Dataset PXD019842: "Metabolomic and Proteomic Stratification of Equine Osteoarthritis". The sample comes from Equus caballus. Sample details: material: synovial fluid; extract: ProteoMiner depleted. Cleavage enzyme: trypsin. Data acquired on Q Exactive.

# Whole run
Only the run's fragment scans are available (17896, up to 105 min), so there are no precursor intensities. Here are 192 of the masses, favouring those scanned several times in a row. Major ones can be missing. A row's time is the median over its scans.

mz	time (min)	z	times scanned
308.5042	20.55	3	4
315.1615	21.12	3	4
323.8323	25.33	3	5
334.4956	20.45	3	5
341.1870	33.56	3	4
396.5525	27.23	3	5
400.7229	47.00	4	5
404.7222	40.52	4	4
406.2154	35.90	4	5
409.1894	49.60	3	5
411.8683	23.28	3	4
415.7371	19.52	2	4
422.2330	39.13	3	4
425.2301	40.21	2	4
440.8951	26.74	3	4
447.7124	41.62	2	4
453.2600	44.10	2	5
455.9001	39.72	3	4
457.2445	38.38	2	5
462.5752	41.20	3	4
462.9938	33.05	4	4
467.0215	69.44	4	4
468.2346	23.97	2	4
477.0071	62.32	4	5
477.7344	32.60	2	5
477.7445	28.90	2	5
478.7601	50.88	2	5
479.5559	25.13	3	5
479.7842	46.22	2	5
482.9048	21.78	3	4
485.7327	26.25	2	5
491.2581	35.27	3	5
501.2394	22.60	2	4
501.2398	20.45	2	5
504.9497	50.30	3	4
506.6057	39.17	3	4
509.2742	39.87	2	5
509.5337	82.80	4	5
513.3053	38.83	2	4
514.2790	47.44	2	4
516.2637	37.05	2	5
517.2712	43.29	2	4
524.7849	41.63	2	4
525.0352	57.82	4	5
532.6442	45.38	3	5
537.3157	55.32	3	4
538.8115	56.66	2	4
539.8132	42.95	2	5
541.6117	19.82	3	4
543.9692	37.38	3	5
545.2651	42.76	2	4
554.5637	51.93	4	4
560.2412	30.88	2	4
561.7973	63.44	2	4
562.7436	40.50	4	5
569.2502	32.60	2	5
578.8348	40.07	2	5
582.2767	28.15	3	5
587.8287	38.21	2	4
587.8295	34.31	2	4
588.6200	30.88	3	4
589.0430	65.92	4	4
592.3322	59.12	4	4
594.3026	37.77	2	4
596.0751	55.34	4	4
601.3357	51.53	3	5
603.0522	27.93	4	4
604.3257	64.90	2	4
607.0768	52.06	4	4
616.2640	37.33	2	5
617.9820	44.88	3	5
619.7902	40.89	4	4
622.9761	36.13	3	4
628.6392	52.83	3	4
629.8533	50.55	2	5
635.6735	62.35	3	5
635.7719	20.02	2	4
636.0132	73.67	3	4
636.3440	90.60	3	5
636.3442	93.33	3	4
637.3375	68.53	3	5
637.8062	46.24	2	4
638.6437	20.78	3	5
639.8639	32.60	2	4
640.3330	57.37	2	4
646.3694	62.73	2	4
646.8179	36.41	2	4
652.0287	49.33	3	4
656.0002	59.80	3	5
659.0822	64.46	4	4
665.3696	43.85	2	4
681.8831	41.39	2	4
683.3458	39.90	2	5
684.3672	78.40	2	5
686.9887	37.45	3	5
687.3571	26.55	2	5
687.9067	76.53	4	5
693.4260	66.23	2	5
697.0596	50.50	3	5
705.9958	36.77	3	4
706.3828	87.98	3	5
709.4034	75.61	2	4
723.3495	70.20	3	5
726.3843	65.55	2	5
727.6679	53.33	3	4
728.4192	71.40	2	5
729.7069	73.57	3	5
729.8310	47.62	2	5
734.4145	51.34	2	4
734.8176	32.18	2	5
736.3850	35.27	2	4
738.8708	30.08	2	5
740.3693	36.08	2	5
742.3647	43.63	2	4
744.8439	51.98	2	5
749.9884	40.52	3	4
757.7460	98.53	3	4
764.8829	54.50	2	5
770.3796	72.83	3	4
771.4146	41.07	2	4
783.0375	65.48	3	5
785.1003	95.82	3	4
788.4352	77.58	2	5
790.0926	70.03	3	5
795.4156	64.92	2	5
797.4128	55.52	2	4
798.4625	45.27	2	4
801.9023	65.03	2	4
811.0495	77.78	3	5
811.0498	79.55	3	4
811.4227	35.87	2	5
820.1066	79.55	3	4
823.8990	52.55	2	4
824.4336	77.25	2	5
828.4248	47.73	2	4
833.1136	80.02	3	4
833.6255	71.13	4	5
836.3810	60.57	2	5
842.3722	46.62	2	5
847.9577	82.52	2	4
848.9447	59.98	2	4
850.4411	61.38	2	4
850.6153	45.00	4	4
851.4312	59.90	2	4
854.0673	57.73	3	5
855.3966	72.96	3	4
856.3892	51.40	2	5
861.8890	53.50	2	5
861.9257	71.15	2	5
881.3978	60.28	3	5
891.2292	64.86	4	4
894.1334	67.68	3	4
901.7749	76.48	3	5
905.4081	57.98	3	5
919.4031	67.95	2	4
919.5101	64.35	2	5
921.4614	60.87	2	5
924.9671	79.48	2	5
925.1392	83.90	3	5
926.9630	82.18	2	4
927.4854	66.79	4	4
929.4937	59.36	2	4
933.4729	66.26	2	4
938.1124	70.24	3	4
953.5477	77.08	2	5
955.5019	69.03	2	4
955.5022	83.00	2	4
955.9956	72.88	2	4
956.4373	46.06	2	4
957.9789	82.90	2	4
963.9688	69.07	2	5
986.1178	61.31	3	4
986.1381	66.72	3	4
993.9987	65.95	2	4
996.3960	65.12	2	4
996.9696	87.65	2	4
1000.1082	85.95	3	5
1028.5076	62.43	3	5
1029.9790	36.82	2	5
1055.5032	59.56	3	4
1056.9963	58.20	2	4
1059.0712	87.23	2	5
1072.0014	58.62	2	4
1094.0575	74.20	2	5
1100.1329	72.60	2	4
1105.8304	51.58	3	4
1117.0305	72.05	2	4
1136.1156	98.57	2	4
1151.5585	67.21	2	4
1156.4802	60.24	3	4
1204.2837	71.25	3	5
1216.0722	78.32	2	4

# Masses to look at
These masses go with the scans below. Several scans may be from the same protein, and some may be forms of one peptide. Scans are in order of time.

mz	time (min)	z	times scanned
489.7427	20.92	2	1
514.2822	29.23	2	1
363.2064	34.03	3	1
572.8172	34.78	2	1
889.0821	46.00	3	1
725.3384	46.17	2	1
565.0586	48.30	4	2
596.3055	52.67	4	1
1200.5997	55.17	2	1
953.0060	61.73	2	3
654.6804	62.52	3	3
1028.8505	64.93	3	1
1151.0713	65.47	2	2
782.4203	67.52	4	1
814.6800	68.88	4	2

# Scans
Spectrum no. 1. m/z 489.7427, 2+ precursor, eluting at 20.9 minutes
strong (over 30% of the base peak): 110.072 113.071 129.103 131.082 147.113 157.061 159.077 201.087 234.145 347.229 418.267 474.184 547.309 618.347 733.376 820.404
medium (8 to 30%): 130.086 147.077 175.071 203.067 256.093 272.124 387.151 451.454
Marked peaks: y1-18 (129.103); y1-17 (130.086); a2 (131.082); internal SS-28 (147.077); y1 (147.113); internal SS-18 (157.061); b2 (159.077); internal SS (175.071); internal AE (201.087); internal SD (203.067); y2 (234.145); internal AEA (272.124); y3 (347.229); internal DAEA (387.151); y4 (418.267); y5 (547.309); y6 (618.347); y7 (733.376); y8 (820.404)
Matches:
1. ASSDAEALSK (prob. 99%)
From: Prothrombin (F2, F7BFJ1)

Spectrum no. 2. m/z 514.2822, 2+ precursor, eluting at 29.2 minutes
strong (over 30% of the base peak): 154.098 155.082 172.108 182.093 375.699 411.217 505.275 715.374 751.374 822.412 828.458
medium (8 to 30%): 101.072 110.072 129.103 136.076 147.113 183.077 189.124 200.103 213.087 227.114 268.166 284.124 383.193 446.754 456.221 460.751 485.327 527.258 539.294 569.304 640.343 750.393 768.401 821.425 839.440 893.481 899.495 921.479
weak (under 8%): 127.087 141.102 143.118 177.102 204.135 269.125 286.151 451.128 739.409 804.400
Marked peaks: a1 (101.072); a2 (172.108); b2-18 (182.093); b2-17 (183.077); y2 (189.124); b2 (200.103); internal PD (213.087); internal PDA (284.124); b7-18^2 (375.699); b4-17 (383.193); b8-18^2 (411.217); internal SRPD (456.221); b9-18^2 (460.751); precursor-18^2 (505.275); b5-17 (539.294); y7 (715.374); b7-18 (750.393); b7-17 (751.374); b7 (768.401); b8-18 (821.425); b8-17 (822.412); y8 (828.458); b8 (839.440); y9 (899.495); b9-17 (921.479)
Matches:
1. QAISRPDAVA (prob. 99%)
From: Ig mu chain C region (IGHM, A0A3Q2H908)

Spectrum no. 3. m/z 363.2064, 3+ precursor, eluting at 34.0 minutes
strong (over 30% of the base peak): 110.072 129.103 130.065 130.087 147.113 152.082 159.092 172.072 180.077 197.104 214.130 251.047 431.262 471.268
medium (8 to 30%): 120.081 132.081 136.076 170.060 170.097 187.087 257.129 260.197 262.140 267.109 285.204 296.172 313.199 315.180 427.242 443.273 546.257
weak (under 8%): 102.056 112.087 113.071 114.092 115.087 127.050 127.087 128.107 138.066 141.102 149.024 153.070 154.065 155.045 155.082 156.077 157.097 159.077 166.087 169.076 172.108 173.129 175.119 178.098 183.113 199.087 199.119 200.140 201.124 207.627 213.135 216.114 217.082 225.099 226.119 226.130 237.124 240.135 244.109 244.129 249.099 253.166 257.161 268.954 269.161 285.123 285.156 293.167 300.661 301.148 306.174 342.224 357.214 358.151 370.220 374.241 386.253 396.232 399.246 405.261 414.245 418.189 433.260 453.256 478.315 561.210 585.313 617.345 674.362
Marked peaks: imm. R-17 (112.087); y1-18 (129.103); y1-17 (130.087); y1 (147.113); imm. W (159.092); b2-17 (197.104); b4^2 (207.627); b2 (214.130); y2 (260.197); internal GNL (285.156); a3 (285.204); b3-17 (296.172); y5-17^2 (300.661); b3 (313.199); y3-17 (357.214); internal WGN (358.151); y3 (374.241); a4 (386.253); b4-18 (396.232); b4 (414.245); y4 (431.262); a5 (443.273); b5-18 (453.256); b5 (471.268); y5 (617.345); y6 (674.362)
Matches:
1. GRVTGWGNLK (prob. 99%)
From: Prothrombin (F2, F7BFJ1)

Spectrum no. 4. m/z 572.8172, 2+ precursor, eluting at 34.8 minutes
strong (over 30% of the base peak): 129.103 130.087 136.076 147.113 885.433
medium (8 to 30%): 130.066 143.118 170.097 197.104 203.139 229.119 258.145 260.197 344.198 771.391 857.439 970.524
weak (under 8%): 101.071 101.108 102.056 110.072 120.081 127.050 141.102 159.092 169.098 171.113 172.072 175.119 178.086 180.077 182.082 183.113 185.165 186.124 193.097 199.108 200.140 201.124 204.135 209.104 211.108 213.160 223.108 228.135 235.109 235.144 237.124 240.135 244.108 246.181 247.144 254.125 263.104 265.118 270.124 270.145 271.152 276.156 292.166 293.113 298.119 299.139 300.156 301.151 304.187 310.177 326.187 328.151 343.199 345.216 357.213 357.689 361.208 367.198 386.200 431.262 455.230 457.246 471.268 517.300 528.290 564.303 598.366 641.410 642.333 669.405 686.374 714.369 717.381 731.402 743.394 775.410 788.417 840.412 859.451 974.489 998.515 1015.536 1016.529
Marked peaks: imm. K (101.108); y1-18 (129.103); y1-17 (130.087); y1 (147.113); imm. W (159.092); internal VTG-18 (240.135); b2-17 (254.125); internal VTG (258.145); y2 (260.197); b2 (271.152); y3-17 (357.213); b6^2 (357.689); b7^2 (386.200); y4 (431.262); b4 (471.268); b5 (528.290); precursor-17^2 (564.303); a6 (686.374); b6 (714.369); a7 (743.394); b7 (771.391); y7 (775.410); a8 (857.439); b8 (885.433); a9 (970.524); b9 (998.515)
Matches:
1. (cam)-GRVTGWGNLK (prob. 50%)
From: Prothrombin (F2, F7BFJ1), if the peptide is right

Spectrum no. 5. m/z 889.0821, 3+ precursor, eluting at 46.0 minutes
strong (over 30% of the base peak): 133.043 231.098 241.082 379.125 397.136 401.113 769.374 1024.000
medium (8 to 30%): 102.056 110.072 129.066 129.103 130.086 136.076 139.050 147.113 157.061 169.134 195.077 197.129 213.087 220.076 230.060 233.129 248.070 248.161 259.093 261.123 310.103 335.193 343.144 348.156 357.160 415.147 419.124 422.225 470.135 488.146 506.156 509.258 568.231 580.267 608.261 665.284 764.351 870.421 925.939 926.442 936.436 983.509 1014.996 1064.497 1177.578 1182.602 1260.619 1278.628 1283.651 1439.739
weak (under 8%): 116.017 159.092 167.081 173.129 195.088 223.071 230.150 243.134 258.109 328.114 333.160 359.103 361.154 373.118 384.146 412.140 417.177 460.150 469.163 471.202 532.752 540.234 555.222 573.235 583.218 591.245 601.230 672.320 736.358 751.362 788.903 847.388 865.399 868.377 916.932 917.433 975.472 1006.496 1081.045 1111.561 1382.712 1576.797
Marked peaks: a1 (102.056); imm. H (110.072); y1-18 (129.103); y1-17 (130.086); imm. C(cam) (133.043); imm. Y (136.076); y1 (147.113); internal PV-28 (169.134); internal GH (195.088); internal PV (197.129); internal C(cam)S-28 (220.076); internal C(cam)S-18 (230.060); y2-18 (230.150); a2 (231.098); internal PY-28 (233.129); b2-18 (241.082); internal C(cam)S (248.070); y2 (248.161); b2 (259.093); internal PY (261.123); y3 (335.193); internal C(cam)SI-18 (343.144); internal PYS (348.156); internal PVC(cam) (357.160); internal C(cam)SI (361.154); b3-18 (401.113); internal C(cam)GGH (412.140); b3 (419.124); y4 (422.225); internal PVC(cam)GG (471.202); b4-18 (488.146); b4 (506.156); y5 (509.258); b5-18 (601.230); internal PVC(cam)GGH (608.261); y6 (672.320); y7-18 (751.362); y7 (769.374); y15^2 (788.903); y8 (870.421); y18-18^2 (916.932); y18-17^2 (917.433); y18^2 (925.939); y18^2 13C (926.442); y19^2 (975.472); y9 (983.509); y20-18^2 (1014.996); y20^2 (1024.000); y10 (1111.561); y11 (1182.602); y12 (1283.651); y13 (1382.712); y14 (1439.739); y15 (1576.797)
Matches:
1. EEC(cam)SIPVC(cam)GGHGVTAQLTPYSSSTK (prob. 99%)
From: Prothrombin (F2, F7BFJ1)

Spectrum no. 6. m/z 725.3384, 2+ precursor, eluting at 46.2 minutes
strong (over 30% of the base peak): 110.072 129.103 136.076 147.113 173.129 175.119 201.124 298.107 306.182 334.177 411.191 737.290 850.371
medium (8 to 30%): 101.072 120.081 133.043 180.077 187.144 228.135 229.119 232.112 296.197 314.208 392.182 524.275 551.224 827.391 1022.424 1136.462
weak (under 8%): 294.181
Marked peaks: imm. C(cam) (133.043); a2 (173.129); y1 (175.119); b2 (201.124); internal LN (228.135); internal DI (229.119); b3-18 (296.197); b3 (314.208); y4 (551.224); y6 (737.290); y7 (850.371); y9 (1022.424); y10 (1136.462)
Matches:
1. SLLNGDIGEC(cam)TDR (prob. 99%)
From: Thiol proteinase inhibitor (KNG1, A0A5F5PUE2)

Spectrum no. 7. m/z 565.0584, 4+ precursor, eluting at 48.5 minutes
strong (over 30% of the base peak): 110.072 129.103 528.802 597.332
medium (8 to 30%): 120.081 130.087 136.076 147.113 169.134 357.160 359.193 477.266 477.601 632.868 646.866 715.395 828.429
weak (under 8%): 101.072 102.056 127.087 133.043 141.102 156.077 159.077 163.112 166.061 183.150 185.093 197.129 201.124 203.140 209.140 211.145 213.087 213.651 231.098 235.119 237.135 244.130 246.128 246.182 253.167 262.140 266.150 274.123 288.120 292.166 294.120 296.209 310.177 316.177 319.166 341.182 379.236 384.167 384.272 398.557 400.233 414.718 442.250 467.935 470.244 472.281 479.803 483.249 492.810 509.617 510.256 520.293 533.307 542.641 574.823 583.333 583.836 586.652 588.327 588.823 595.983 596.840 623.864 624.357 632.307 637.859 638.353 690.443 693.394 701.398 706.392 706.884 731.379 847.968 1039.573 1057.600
Marked peaks: imm. H (110.072); imm. F (120.081); b2-17^2 (127.087); y1-18 (129.103); y1-17 (130.087); imm. C(cam) (133.043); y1 (147.113); internal PV-28 (169.134); internal PI-28 (183.150); internal PD-28 (185.093); internal PV (197.129); internal HV-28 (209.140); internal PI (211.145); internal PD (213.087); b3^2 (213.651); internal HP (235.119); internal HV (237.135); y2-18 (244.130); internal C(cam)L-28 (246.128); b2-17 (253.167); y2 (262.140); internal C(cam)L (274.123); y3-18 (341.182); internal PVC(cam) (357.160); y3 (359.193); b10^3 (398.557); y7^2 (414.718); internal PVC(cam)L (470.244); y4 (472.281); b12^3 (477.266); b12^3 13C (477.601); y8^2 (483.249); b13^3 (509.617); b9-17^2 (520.293); b9^2 (528.802); b14^3 (542.641); b10-18^2 (588.327); b10-17^2 (588.823); b15^3 (595.983); b10^2 (597.332); y5 (632.307); b11-18^2 (637.859); b11-17^2 (638.353); b11^2 (646.866); b6-17 (690.443); b12-18^2 (706.392); b12-17^2 (706.884); b12^2 (715.395); y6 (731.379); y7 (828.429); b9-17 (1039.573)
Matches:
1. LRRPIAFSDHVHPVC(cam)LPDK (prob. 99%)
From: Prothrombin (F2, F7BFJ1)

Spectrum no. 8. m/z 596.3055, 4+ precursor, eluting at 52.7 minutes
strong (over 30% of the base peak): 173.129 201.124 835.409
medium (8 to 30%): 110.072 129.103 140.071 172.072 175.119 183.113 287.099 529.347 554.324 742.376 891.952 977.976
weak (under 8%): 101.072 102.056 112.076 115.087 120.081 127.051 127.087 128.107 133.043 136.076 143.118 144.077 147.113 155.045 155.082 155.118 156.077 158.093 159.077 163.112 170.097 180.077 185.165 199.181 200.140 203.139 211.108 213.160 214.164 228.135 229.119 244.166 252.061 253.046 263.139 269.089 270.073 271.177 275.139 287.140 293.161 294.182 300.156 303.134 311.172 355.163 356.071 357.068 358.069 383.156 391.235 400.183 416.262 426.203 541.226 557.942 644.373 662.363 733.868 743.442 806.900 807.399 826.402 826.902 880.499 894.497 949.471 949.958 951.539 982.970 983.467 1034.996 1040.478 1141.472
Marked peaks: imm. Q (101.072); imm. E (102.056); imm. H (110.072); imm. C(cam) (133.043); internal NG-28 (144.077); y1-17 (158.093); internal NG (172.072); a2 (173.129); y1 (175.119); b2-18 (183.113); internal LN-28 (200.140); b2 (201.124); internal LN (228.135); internal DI (229.119); y2-17 (271.177); internal NGD (287.099); internal IGE (300.156); internal LNGD (400.183); y3 (416.262); y4 (529.347); y9^2 (554.324); y5 (644.373); y11^2 (662.363); y12-17^2 (733.868); y12^2 (742.376); y6 (743.442); y13^2 (806.900); y13^2 13C (807.399); y14-18^2 (826.402); y14-17^2 (826.902); y14^2 (835.409); y7 (880.499); y15^2 (891.952); y16^2 (949.471); y8 (951.539); y17^2 (977.976); y18^2 (1034.996)
Matches:
1. SLLNGDIGEC(cam)TDRAHVDIQLR (prob. 99%)
From: Thiol proteinase inhibitor (KNG1, A0A5F5PUE2)

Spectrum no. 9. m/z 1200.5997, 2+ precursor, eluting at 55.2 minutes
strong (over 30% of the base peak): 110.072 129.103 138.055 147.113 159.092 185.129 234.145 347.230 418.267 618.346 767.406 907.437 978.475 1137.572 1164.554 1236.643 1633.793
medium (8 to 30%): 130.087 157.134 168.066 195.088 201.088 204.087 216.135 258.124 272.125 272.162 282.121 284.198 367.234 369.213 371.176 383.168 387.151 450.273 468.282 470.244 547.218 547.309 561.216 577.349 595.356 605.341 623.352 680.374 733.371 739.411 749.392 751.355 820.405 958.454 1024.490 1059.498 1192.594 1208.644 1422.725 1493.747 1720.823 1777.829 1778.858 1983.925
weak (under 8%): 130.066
Compared with scan 1, this peptide measures about 1421.71 Da heavier. Recurring here: that scan's y1, y2, y3, y4, y5, y6, y7 and y8.
Marked peaks: imm. H (110.072); y1-18 (129.103); y1-17 (130.087); y1 (147.113); a2 (157.134); imm. W (159.092); b2 (185.129); internal HG (195.088); internal AE (201.088); y2-18 (216.135); y2 (234.145); internal WA (258.124); internal AEA (272.125); internal AVT (272.162); internal HGS (282.121); b3 (284.198); y3 (347.230); b4-18 (367.234); internal PC(cam)L (371.176); internal THGS (383.168); internal DAEA (387.151); y4 (418.267); b5-18 (468.282); internal PC(cam)LV (470.244); y5 (547.309); a6 (595.356); b6-18 (605.341); y6 (618.346); b6 (623.352); b7 (680.374); y7 (733.371); a8 (739.411); b8-18 (749.392); b8 (767.406); y8 (820.405); y9 (907.437); y10 (978.475); b10 (1024.490); b11 (1137.572); y11 (1164.554); a12 (1208.644); b12 (1236.643); b13 (1422.725); b14 (1493.747); y15 (1633.793); y16 (1720.823)
Matches:
1. LAVTTHGSPC(cam)LVWASSDAEALSK (prob. 99%)
From: Prothrombin (F2, F7BFJ1)

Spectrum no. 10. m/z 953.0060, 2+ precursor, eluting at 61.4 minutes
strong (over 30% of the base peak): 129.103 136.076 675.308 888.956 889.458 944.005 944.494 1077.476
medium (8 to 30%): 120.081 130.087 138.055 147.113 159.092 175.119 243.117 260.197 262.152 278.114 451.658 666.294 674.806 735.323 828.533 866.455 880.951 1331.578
Marked peaks: y1-18 (129.103); y1-17 (130.087); imm. Y (136.076); y1 (147.113); imm. W (159.092); y2 (260.197); b2 (278.114); b10-17^2 (666.294); b10^2 (674.806); b10^2 13C (675.308); b5 (735.323); y7 (828.533); precursor-18^2 (944.005); precursor-17^2 (944.494); b8 (1077.476); b10-17 (1331.578)
Matches:
1. YNWRDNLDRDIALLK (prob. 90%)
From: Prothrombin (F2, F7BFJ1)

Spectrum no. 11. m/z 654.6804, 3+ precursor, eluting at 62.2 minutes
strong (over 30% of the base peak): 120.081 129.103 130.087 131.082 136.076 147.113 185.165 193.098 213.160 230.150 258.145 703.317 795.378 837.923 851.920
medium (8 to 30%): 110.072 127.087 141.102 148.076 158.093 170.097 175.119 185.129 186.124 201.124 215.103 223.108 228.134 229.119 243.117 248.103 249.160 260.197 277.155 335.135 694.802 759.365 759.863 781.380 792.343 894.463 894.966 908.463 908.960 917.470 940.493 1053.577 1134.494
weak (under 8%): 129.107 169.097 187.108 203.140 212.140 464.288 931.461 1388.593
Relative to scan 10, this peptide measures about 57.02 Da heavier. The peaks in common include scan 10's y1 and y2. Shifted by that mass, divided by the ion's charge: scan 10's b2 to 335.135, b5 to 792.343, b8 to 1134.494, b10^2 to 703.317.
Marked peaks: y1-18 (129.103); y1-17 (130.087); imm. Y (136.076); y1 (147.113); a1 (193.098); y2 (260.197); b2 (335.135); b10-17^2 (694.802); b10^2 (703.317); b11^2 (759.863); b5 (792.343); b12^2 (795.378); b13^2 (851.920); b14^2 (908.463); b14^2 13C (908.960); b8 (1134.494); b10-17 (1388.593)
Matches:
1. (cam)-YNWRDNLDRDIALLK (prob. 70%)
From: Prothrombin (F2, F7BFJ1), if the peptide is right

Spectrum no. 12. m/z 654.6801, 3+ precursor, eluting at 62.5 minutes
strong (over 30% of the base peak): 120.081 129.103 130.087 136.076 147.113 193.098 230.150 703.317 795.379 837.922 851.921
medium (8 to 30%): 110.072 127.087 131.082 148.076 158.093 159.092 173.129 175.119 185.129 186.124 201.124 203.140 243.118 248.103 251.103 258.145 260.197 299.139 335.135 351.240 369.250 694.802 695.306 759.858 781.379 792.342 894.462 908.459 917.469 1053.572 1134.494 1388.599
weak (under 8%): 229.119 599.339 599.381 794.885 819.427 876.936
Relative to scan 10, this peptide measures about 57.02 Da heavier. Shared peaks include scan 10's y1 and y2. Moved by the same mass, divided by the ion's charge: scan 10's b2 to 335.135, b5 to 792.342, b8 to 1134.494, b10^2 to 703.317.
Marked peaks: y1-18 (129.103); y1-17 (130.087); imm. Y (136.076); y1 (147.113); imm. W (159.092); internal IA (185.129); a1 (193.098); internal LD-28 (201.124); internal LD (229.119); y2 (260.197); b2 (335.135); b10-17^2 (694.802); b10-17^2 13C (695.306); b10^2 (703.317); b11^2 (759.858); b5 (792.342); b12^2 (795.379); b13^2 (851.921); b14^2 (908.459); b8 (1134.494); b10-17 (1388.599)
Matches:
1. (cam)-YNWRDNLDRDIALLK (prob. 70%)
From: Prothrombin (F2, F7BFJ1), if the peptide is right

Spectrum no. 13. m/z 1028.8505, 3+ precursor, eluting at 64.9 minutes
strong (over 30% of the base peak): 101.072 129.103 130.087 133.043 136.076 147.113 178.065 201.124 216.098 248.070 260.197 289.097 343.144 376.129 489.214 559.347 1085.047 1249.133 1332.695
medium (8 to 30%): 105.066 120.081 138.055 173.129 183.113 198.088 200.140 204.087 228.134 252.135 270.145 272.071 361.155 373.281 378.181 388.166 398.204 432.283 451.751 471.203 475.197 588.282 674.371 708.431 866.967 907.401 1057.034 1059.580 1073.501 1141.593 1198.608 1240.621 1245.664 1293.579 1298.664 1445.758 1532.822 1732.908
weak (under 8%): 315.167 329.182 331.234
Marked peaks: imm. Q (101.072); y1-18 (129.103); y1-17 (130.087); imm. C(cam) (133.043); imm. Y (136.076); y1 (147.113); a2 (173.129); b2-18 (183.113); internal TN-18 (198.088); internal QV-28 (200.140); b2 (201.124); internal TN (216.098); internal QV (228.134); internal SC(cam) (248.070); y2 (260.197); internal C(cam)Q (289.097); internal VTN (315.167); internal QVT (329.182); b3-18 (343.144); b3 (361.155); y3 (373.281); internal SC(cam)Q (376.129); internal C(cam)QV (388.166); b4-18 (471.203); internal SC(cam)QV (475.197); b4 (489.214); y5 (559.347); b5 (588.282); y6 (674.371); y15^2 (866.967); y9 (1059.580); y19^2 (1085.047); y20^2 (1141.593); y21^2 (1198.608); y22-17^2 (1240.621); y10 (1245.664); y22^2 (1249.133); y23^2 (1298.664); y11 (1332.695); y13 (1532.822)
Matches:
1. LSC(cam)QVTNLGTYDSLSISWTRQN(deam)GEILK (prob. 98%)
From: Ig mu chain C region (IGHM, A0A3Q2H908)

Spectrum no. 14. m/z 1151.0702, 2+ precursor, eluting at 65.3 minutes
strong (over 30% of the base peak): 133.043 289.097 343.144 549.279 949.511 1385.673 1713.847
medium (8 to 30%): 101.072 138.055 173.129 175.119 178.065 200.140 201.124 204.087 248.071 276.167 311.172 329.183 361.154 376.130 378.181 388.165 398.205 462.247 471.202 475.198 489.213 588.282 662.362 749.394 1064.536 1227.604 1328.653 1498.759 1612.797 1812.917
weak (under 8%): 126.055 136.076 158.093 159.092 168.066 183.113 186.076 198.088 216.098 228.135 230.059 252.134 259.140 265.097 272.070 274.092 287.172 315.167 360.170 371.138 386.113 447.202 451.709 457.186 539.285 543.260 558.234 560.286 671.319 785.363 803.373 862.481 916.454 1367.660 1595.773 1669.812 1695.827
Relative to scan 13, the neutral mass is about 783.40 Da lighter. The peaks in common include scan 13's b2, b3, b4 and b5. Shifted by that mass: that scan's y11 to 549.279 (y4 here).
Marked peaks: imm. Q (101.072); imm. C(cam) (133.043); imm. Y (136.076); y1-17 (158.093); imm. W (159.092); a2 (173.129); y1 (175.119); b2-18 (183.113); internal TN-18 (198.088); internal QV-28 (200.140); b2 (201.124); internal TN (216.098); internal QV (228.135); internal SC(cam)-18 (230.059); internal SC(cam) (248.071); y2-17 (259.140); y2 (276.167); internal C(cam)Q (289.097); internal QVT-18 (311.172); internal VTN (315.167); internal QVT (329.183); b3-18 (343.144); b3 (361.154); internal SC(cam)Q (376.130); internal C(cam)QV (388.165); y3 (462.247); b4-18 (471.202); internal SC(cam)QV (475.198); b4 (489.213); y4 (549.279); a5 (560.286); b5 (588.282); y5 (662.362); b6-18 (671.319); y6 (749.394); b7-18 (785.363); b7 (803.373); y7 (862.481); b8 (916.454); y8 (949.511); y9 (1064.536); y10 (1227.604); y11 (1328.653); y12-18 (1367.660); y12 (1385.673); y13 (1498.759); y14-17 (1595.773); y14 (1612.797); y15-18 (1695.827); y15 (1713.847); y16 (1812.917)
Matches:
1. LSC(cam)QVTNLGTYDSLSISWTR (prob. 99%)
From: Ig mu chain C region (IGHM, A0A3Q2H908)

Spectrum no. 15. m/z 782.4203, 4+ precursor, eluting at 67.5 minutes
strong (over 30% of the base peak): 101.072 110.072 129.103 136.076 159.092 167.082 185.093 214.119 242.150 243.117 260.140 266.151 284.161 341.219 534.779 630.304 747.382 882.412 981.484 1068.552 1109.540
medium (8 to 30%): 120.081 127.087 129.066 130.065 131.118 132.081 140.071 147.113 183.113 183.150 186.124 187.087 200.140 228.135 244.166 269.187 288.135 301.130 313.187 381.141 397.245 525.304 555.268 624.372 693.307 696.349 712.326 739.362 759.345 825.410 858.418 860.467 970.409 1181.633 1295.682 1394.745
Marked peaks: imm. Q (101.072); imm. H (110.072); y1-18 (129.103); y1 (147.113); imm. W (159.092); internal PS-18 (167.082); internal PS (185.093); internal VN-28 (186.124); internal VQ-28 (200.140); internal VN (214.119); internal VQ (228.135); internal LQ (242.150); a2 (260.140); internal PSV-18 (266.151); internal PSV (284.161); b2 (288.135); internal VVN (313.187); internal VLQ (341.219); internal PSVL (397.245); internal PSVLQ (525.304); y9^2 (534.779); b10^2 (555.268); internal PSVLQV (624.372); y5 (630.304); b6 (696.349); y6 (759.345); y7 (858.418); b8 (882.412); b9 (981.484); y9 (1068.552); b10 (1109.540); y10 (1181.633); y11 (1295.682); y12 (1394.745)
Matches:
1. TWTGHIGEVQPSVLQVVNLPIVEHSVC(cam)K (prob. 90%)
From: Prothrombin (F2, F7BFJ1)

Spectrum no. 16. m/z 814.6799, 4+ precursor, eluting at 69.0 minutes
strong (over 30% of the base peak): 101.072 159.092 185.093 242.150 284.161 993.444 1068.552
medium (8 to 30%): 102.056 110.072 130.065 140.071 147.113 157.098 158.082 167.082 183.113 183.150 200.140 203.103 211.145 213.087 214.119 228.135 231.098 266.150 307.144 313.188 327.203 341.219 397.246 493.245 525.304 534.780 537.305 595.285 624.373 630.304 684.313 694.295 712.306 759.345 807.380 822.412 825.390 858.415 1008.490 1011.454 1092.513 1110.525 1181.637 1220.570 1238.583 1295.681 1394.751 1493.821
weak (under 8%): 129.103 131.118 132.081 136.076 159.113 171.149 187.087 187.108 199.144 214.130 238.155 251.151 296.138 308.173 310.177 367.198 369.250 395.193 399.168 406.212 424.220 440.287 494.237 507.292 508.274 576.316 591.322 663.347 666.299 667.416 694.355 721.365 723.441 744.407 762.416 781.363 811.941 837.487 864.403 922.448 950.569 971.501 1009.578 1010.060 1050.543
Relative to scan 15, this peptide measures about 129.04 Da heavier. The peaks in common include that scan's y5, y6, y7, y9, y9^2, y10, y11 and y12. Moved by the same mass: scan 15's b6 to 825.390 (b7 here), b8 to 1011.454 (b9 here), b9 to 1110.525 (b10 here), b10 to 1238.583 (b11 here).
Marked peaks: imm. Q (101.072); a1 (102.056); imm. H (110.072); y1-18 (129.103); y1 (147.113); internal PS-28 (157.098); imm. W (159.092); internal SV-28 (159.113); internal PS-18 (167.082); internal VV-28 (171.149); internal LP-28 (183.150); internal PS (185.093); internal SV (187.108); internal VV (199.144); internal VQ-28 (200.140); a2 (203.103); internal LP (211.145); b2-18 (213.087); internal VN (214.119); internal VQ (228.135); b2 (231.098); internal LQ (242.150); internal HI (251.151); internal PSV-18 (266.150); internal PSV (284.161); internal TGH (296.138); y2 (307.144); internal GHI (308.173); internal VVN (313.188); internal QVV (327.203); internal VLQ (341.219); internal PSVL (397.246); b3-18 (399.168); y3 (406.212); internal VLQV (440.287); y4 (493.245); internal PSVLQ (525.304); y9^2 (534.780); internal PIVEH (576.316); y10^2 (591.322); internal PSVLQV (624.373); y5 (630.304); internal PIVEHS (663.347); a6 (684.313); b6-18 (694.295); b6 (712.306); y6 (759.345); b7-18 (807.380); b7 (825.390); y7 (858.415); b8-18 (864.403); y8 (971.501); b9-18 (993.444); b9 (1011.454); y9-18 (1050.543); y9 (1068.552); b10-18 (1092.513); b10 (1110.525); y10 (1181.637); b11-18 (1220.570); b11 (1238.583); y11 (1295.681); y12 (1394.751); y13 (1493.821)
Matches:
1. ETWTGHIGEVQPSVLQVVNLPIVEHSVC(cam)K (prob. 99%)
From: Prothrombin (F2, F7BFJ1)

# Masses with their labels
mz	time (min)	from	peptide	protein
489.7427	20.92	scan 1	ASSDAEALSK	Prothrombin (F7BFJ1)
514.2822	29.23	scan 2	QAISRPDAVA	IGHM
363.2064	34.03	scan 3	GRVTGWGNLK	Prothrombin (F7BFJ1)
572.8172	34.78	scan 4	(cam)-GRVTGWGNLK (only a guess)	Prothrombin (F7BFJ1), if the peptide is right
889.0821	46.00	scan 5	EEC(cam)SIPVC(cam)GGHGVTAQLTPYSSSTK	Prothrombin (F7BFJ1)
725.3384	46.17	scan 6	SLLNGDIGEC(cam)TDR	KNG1
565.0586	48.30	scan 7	LRRPIAFSDHVHPVC(cam)LPDK	Prothrombin (F7BFJ1)
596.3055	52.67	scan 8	SLLNGDIGEC(cam)TDRAHVDIQLR	KNG1
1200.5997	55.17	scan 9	LAVTTHGSPC(cam)LVWASSDAEALSK	Prothrombin (F7BFJ1)
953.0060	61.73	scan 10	YNWRDNLDRDIALLK	Prothrombin (F7BFJ1)
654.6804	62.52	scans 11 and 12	(cam)-YNWRDNLDRDIALLK (uncertain)	Prothrombin (F7BFJ1), if the peptide is right
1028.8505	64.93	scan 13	LSC(cam)QVTNLGTYDSLSISWTRQN(deam)GEILK	IGHM
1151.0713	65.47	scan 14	LSC(cam)QVTNLGTYDSLSISWTR	IGHM
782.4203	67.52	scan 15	TWTGHIGEVQPSVLQVVNLPIVEHSVC(cam)K	Prothrombin (F7BFJ1)
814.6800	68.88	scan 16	ETWTGHIGEVQPSVLQVVNLPIVEHSVC(cam)K	Prothrombin (F7BFJ1)

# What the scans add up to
- Scans 1, 3, 5, 7, 9, 10, 15 and 16: 8 peptides of Prothrombin (F2, F7BFJ1). These scans cover residues 180-204, 225-247, 453-486 and 499-537 of its 622 residues. Scans 4, 11 and 12 may belong here too.
- Scans 2, 13 and 14: 3 peptides of Ig mu chain C region (IGHM, A0A3Q2H908). These scans cover residues 369-395 and 443-452 of its 601 residues.
- Scans 6 and 8: 2 peptides of Thiol proteinase inhibitor (KNG1, A0A5F5PUE2). These scans cover residues 222-242 of its 653 residues.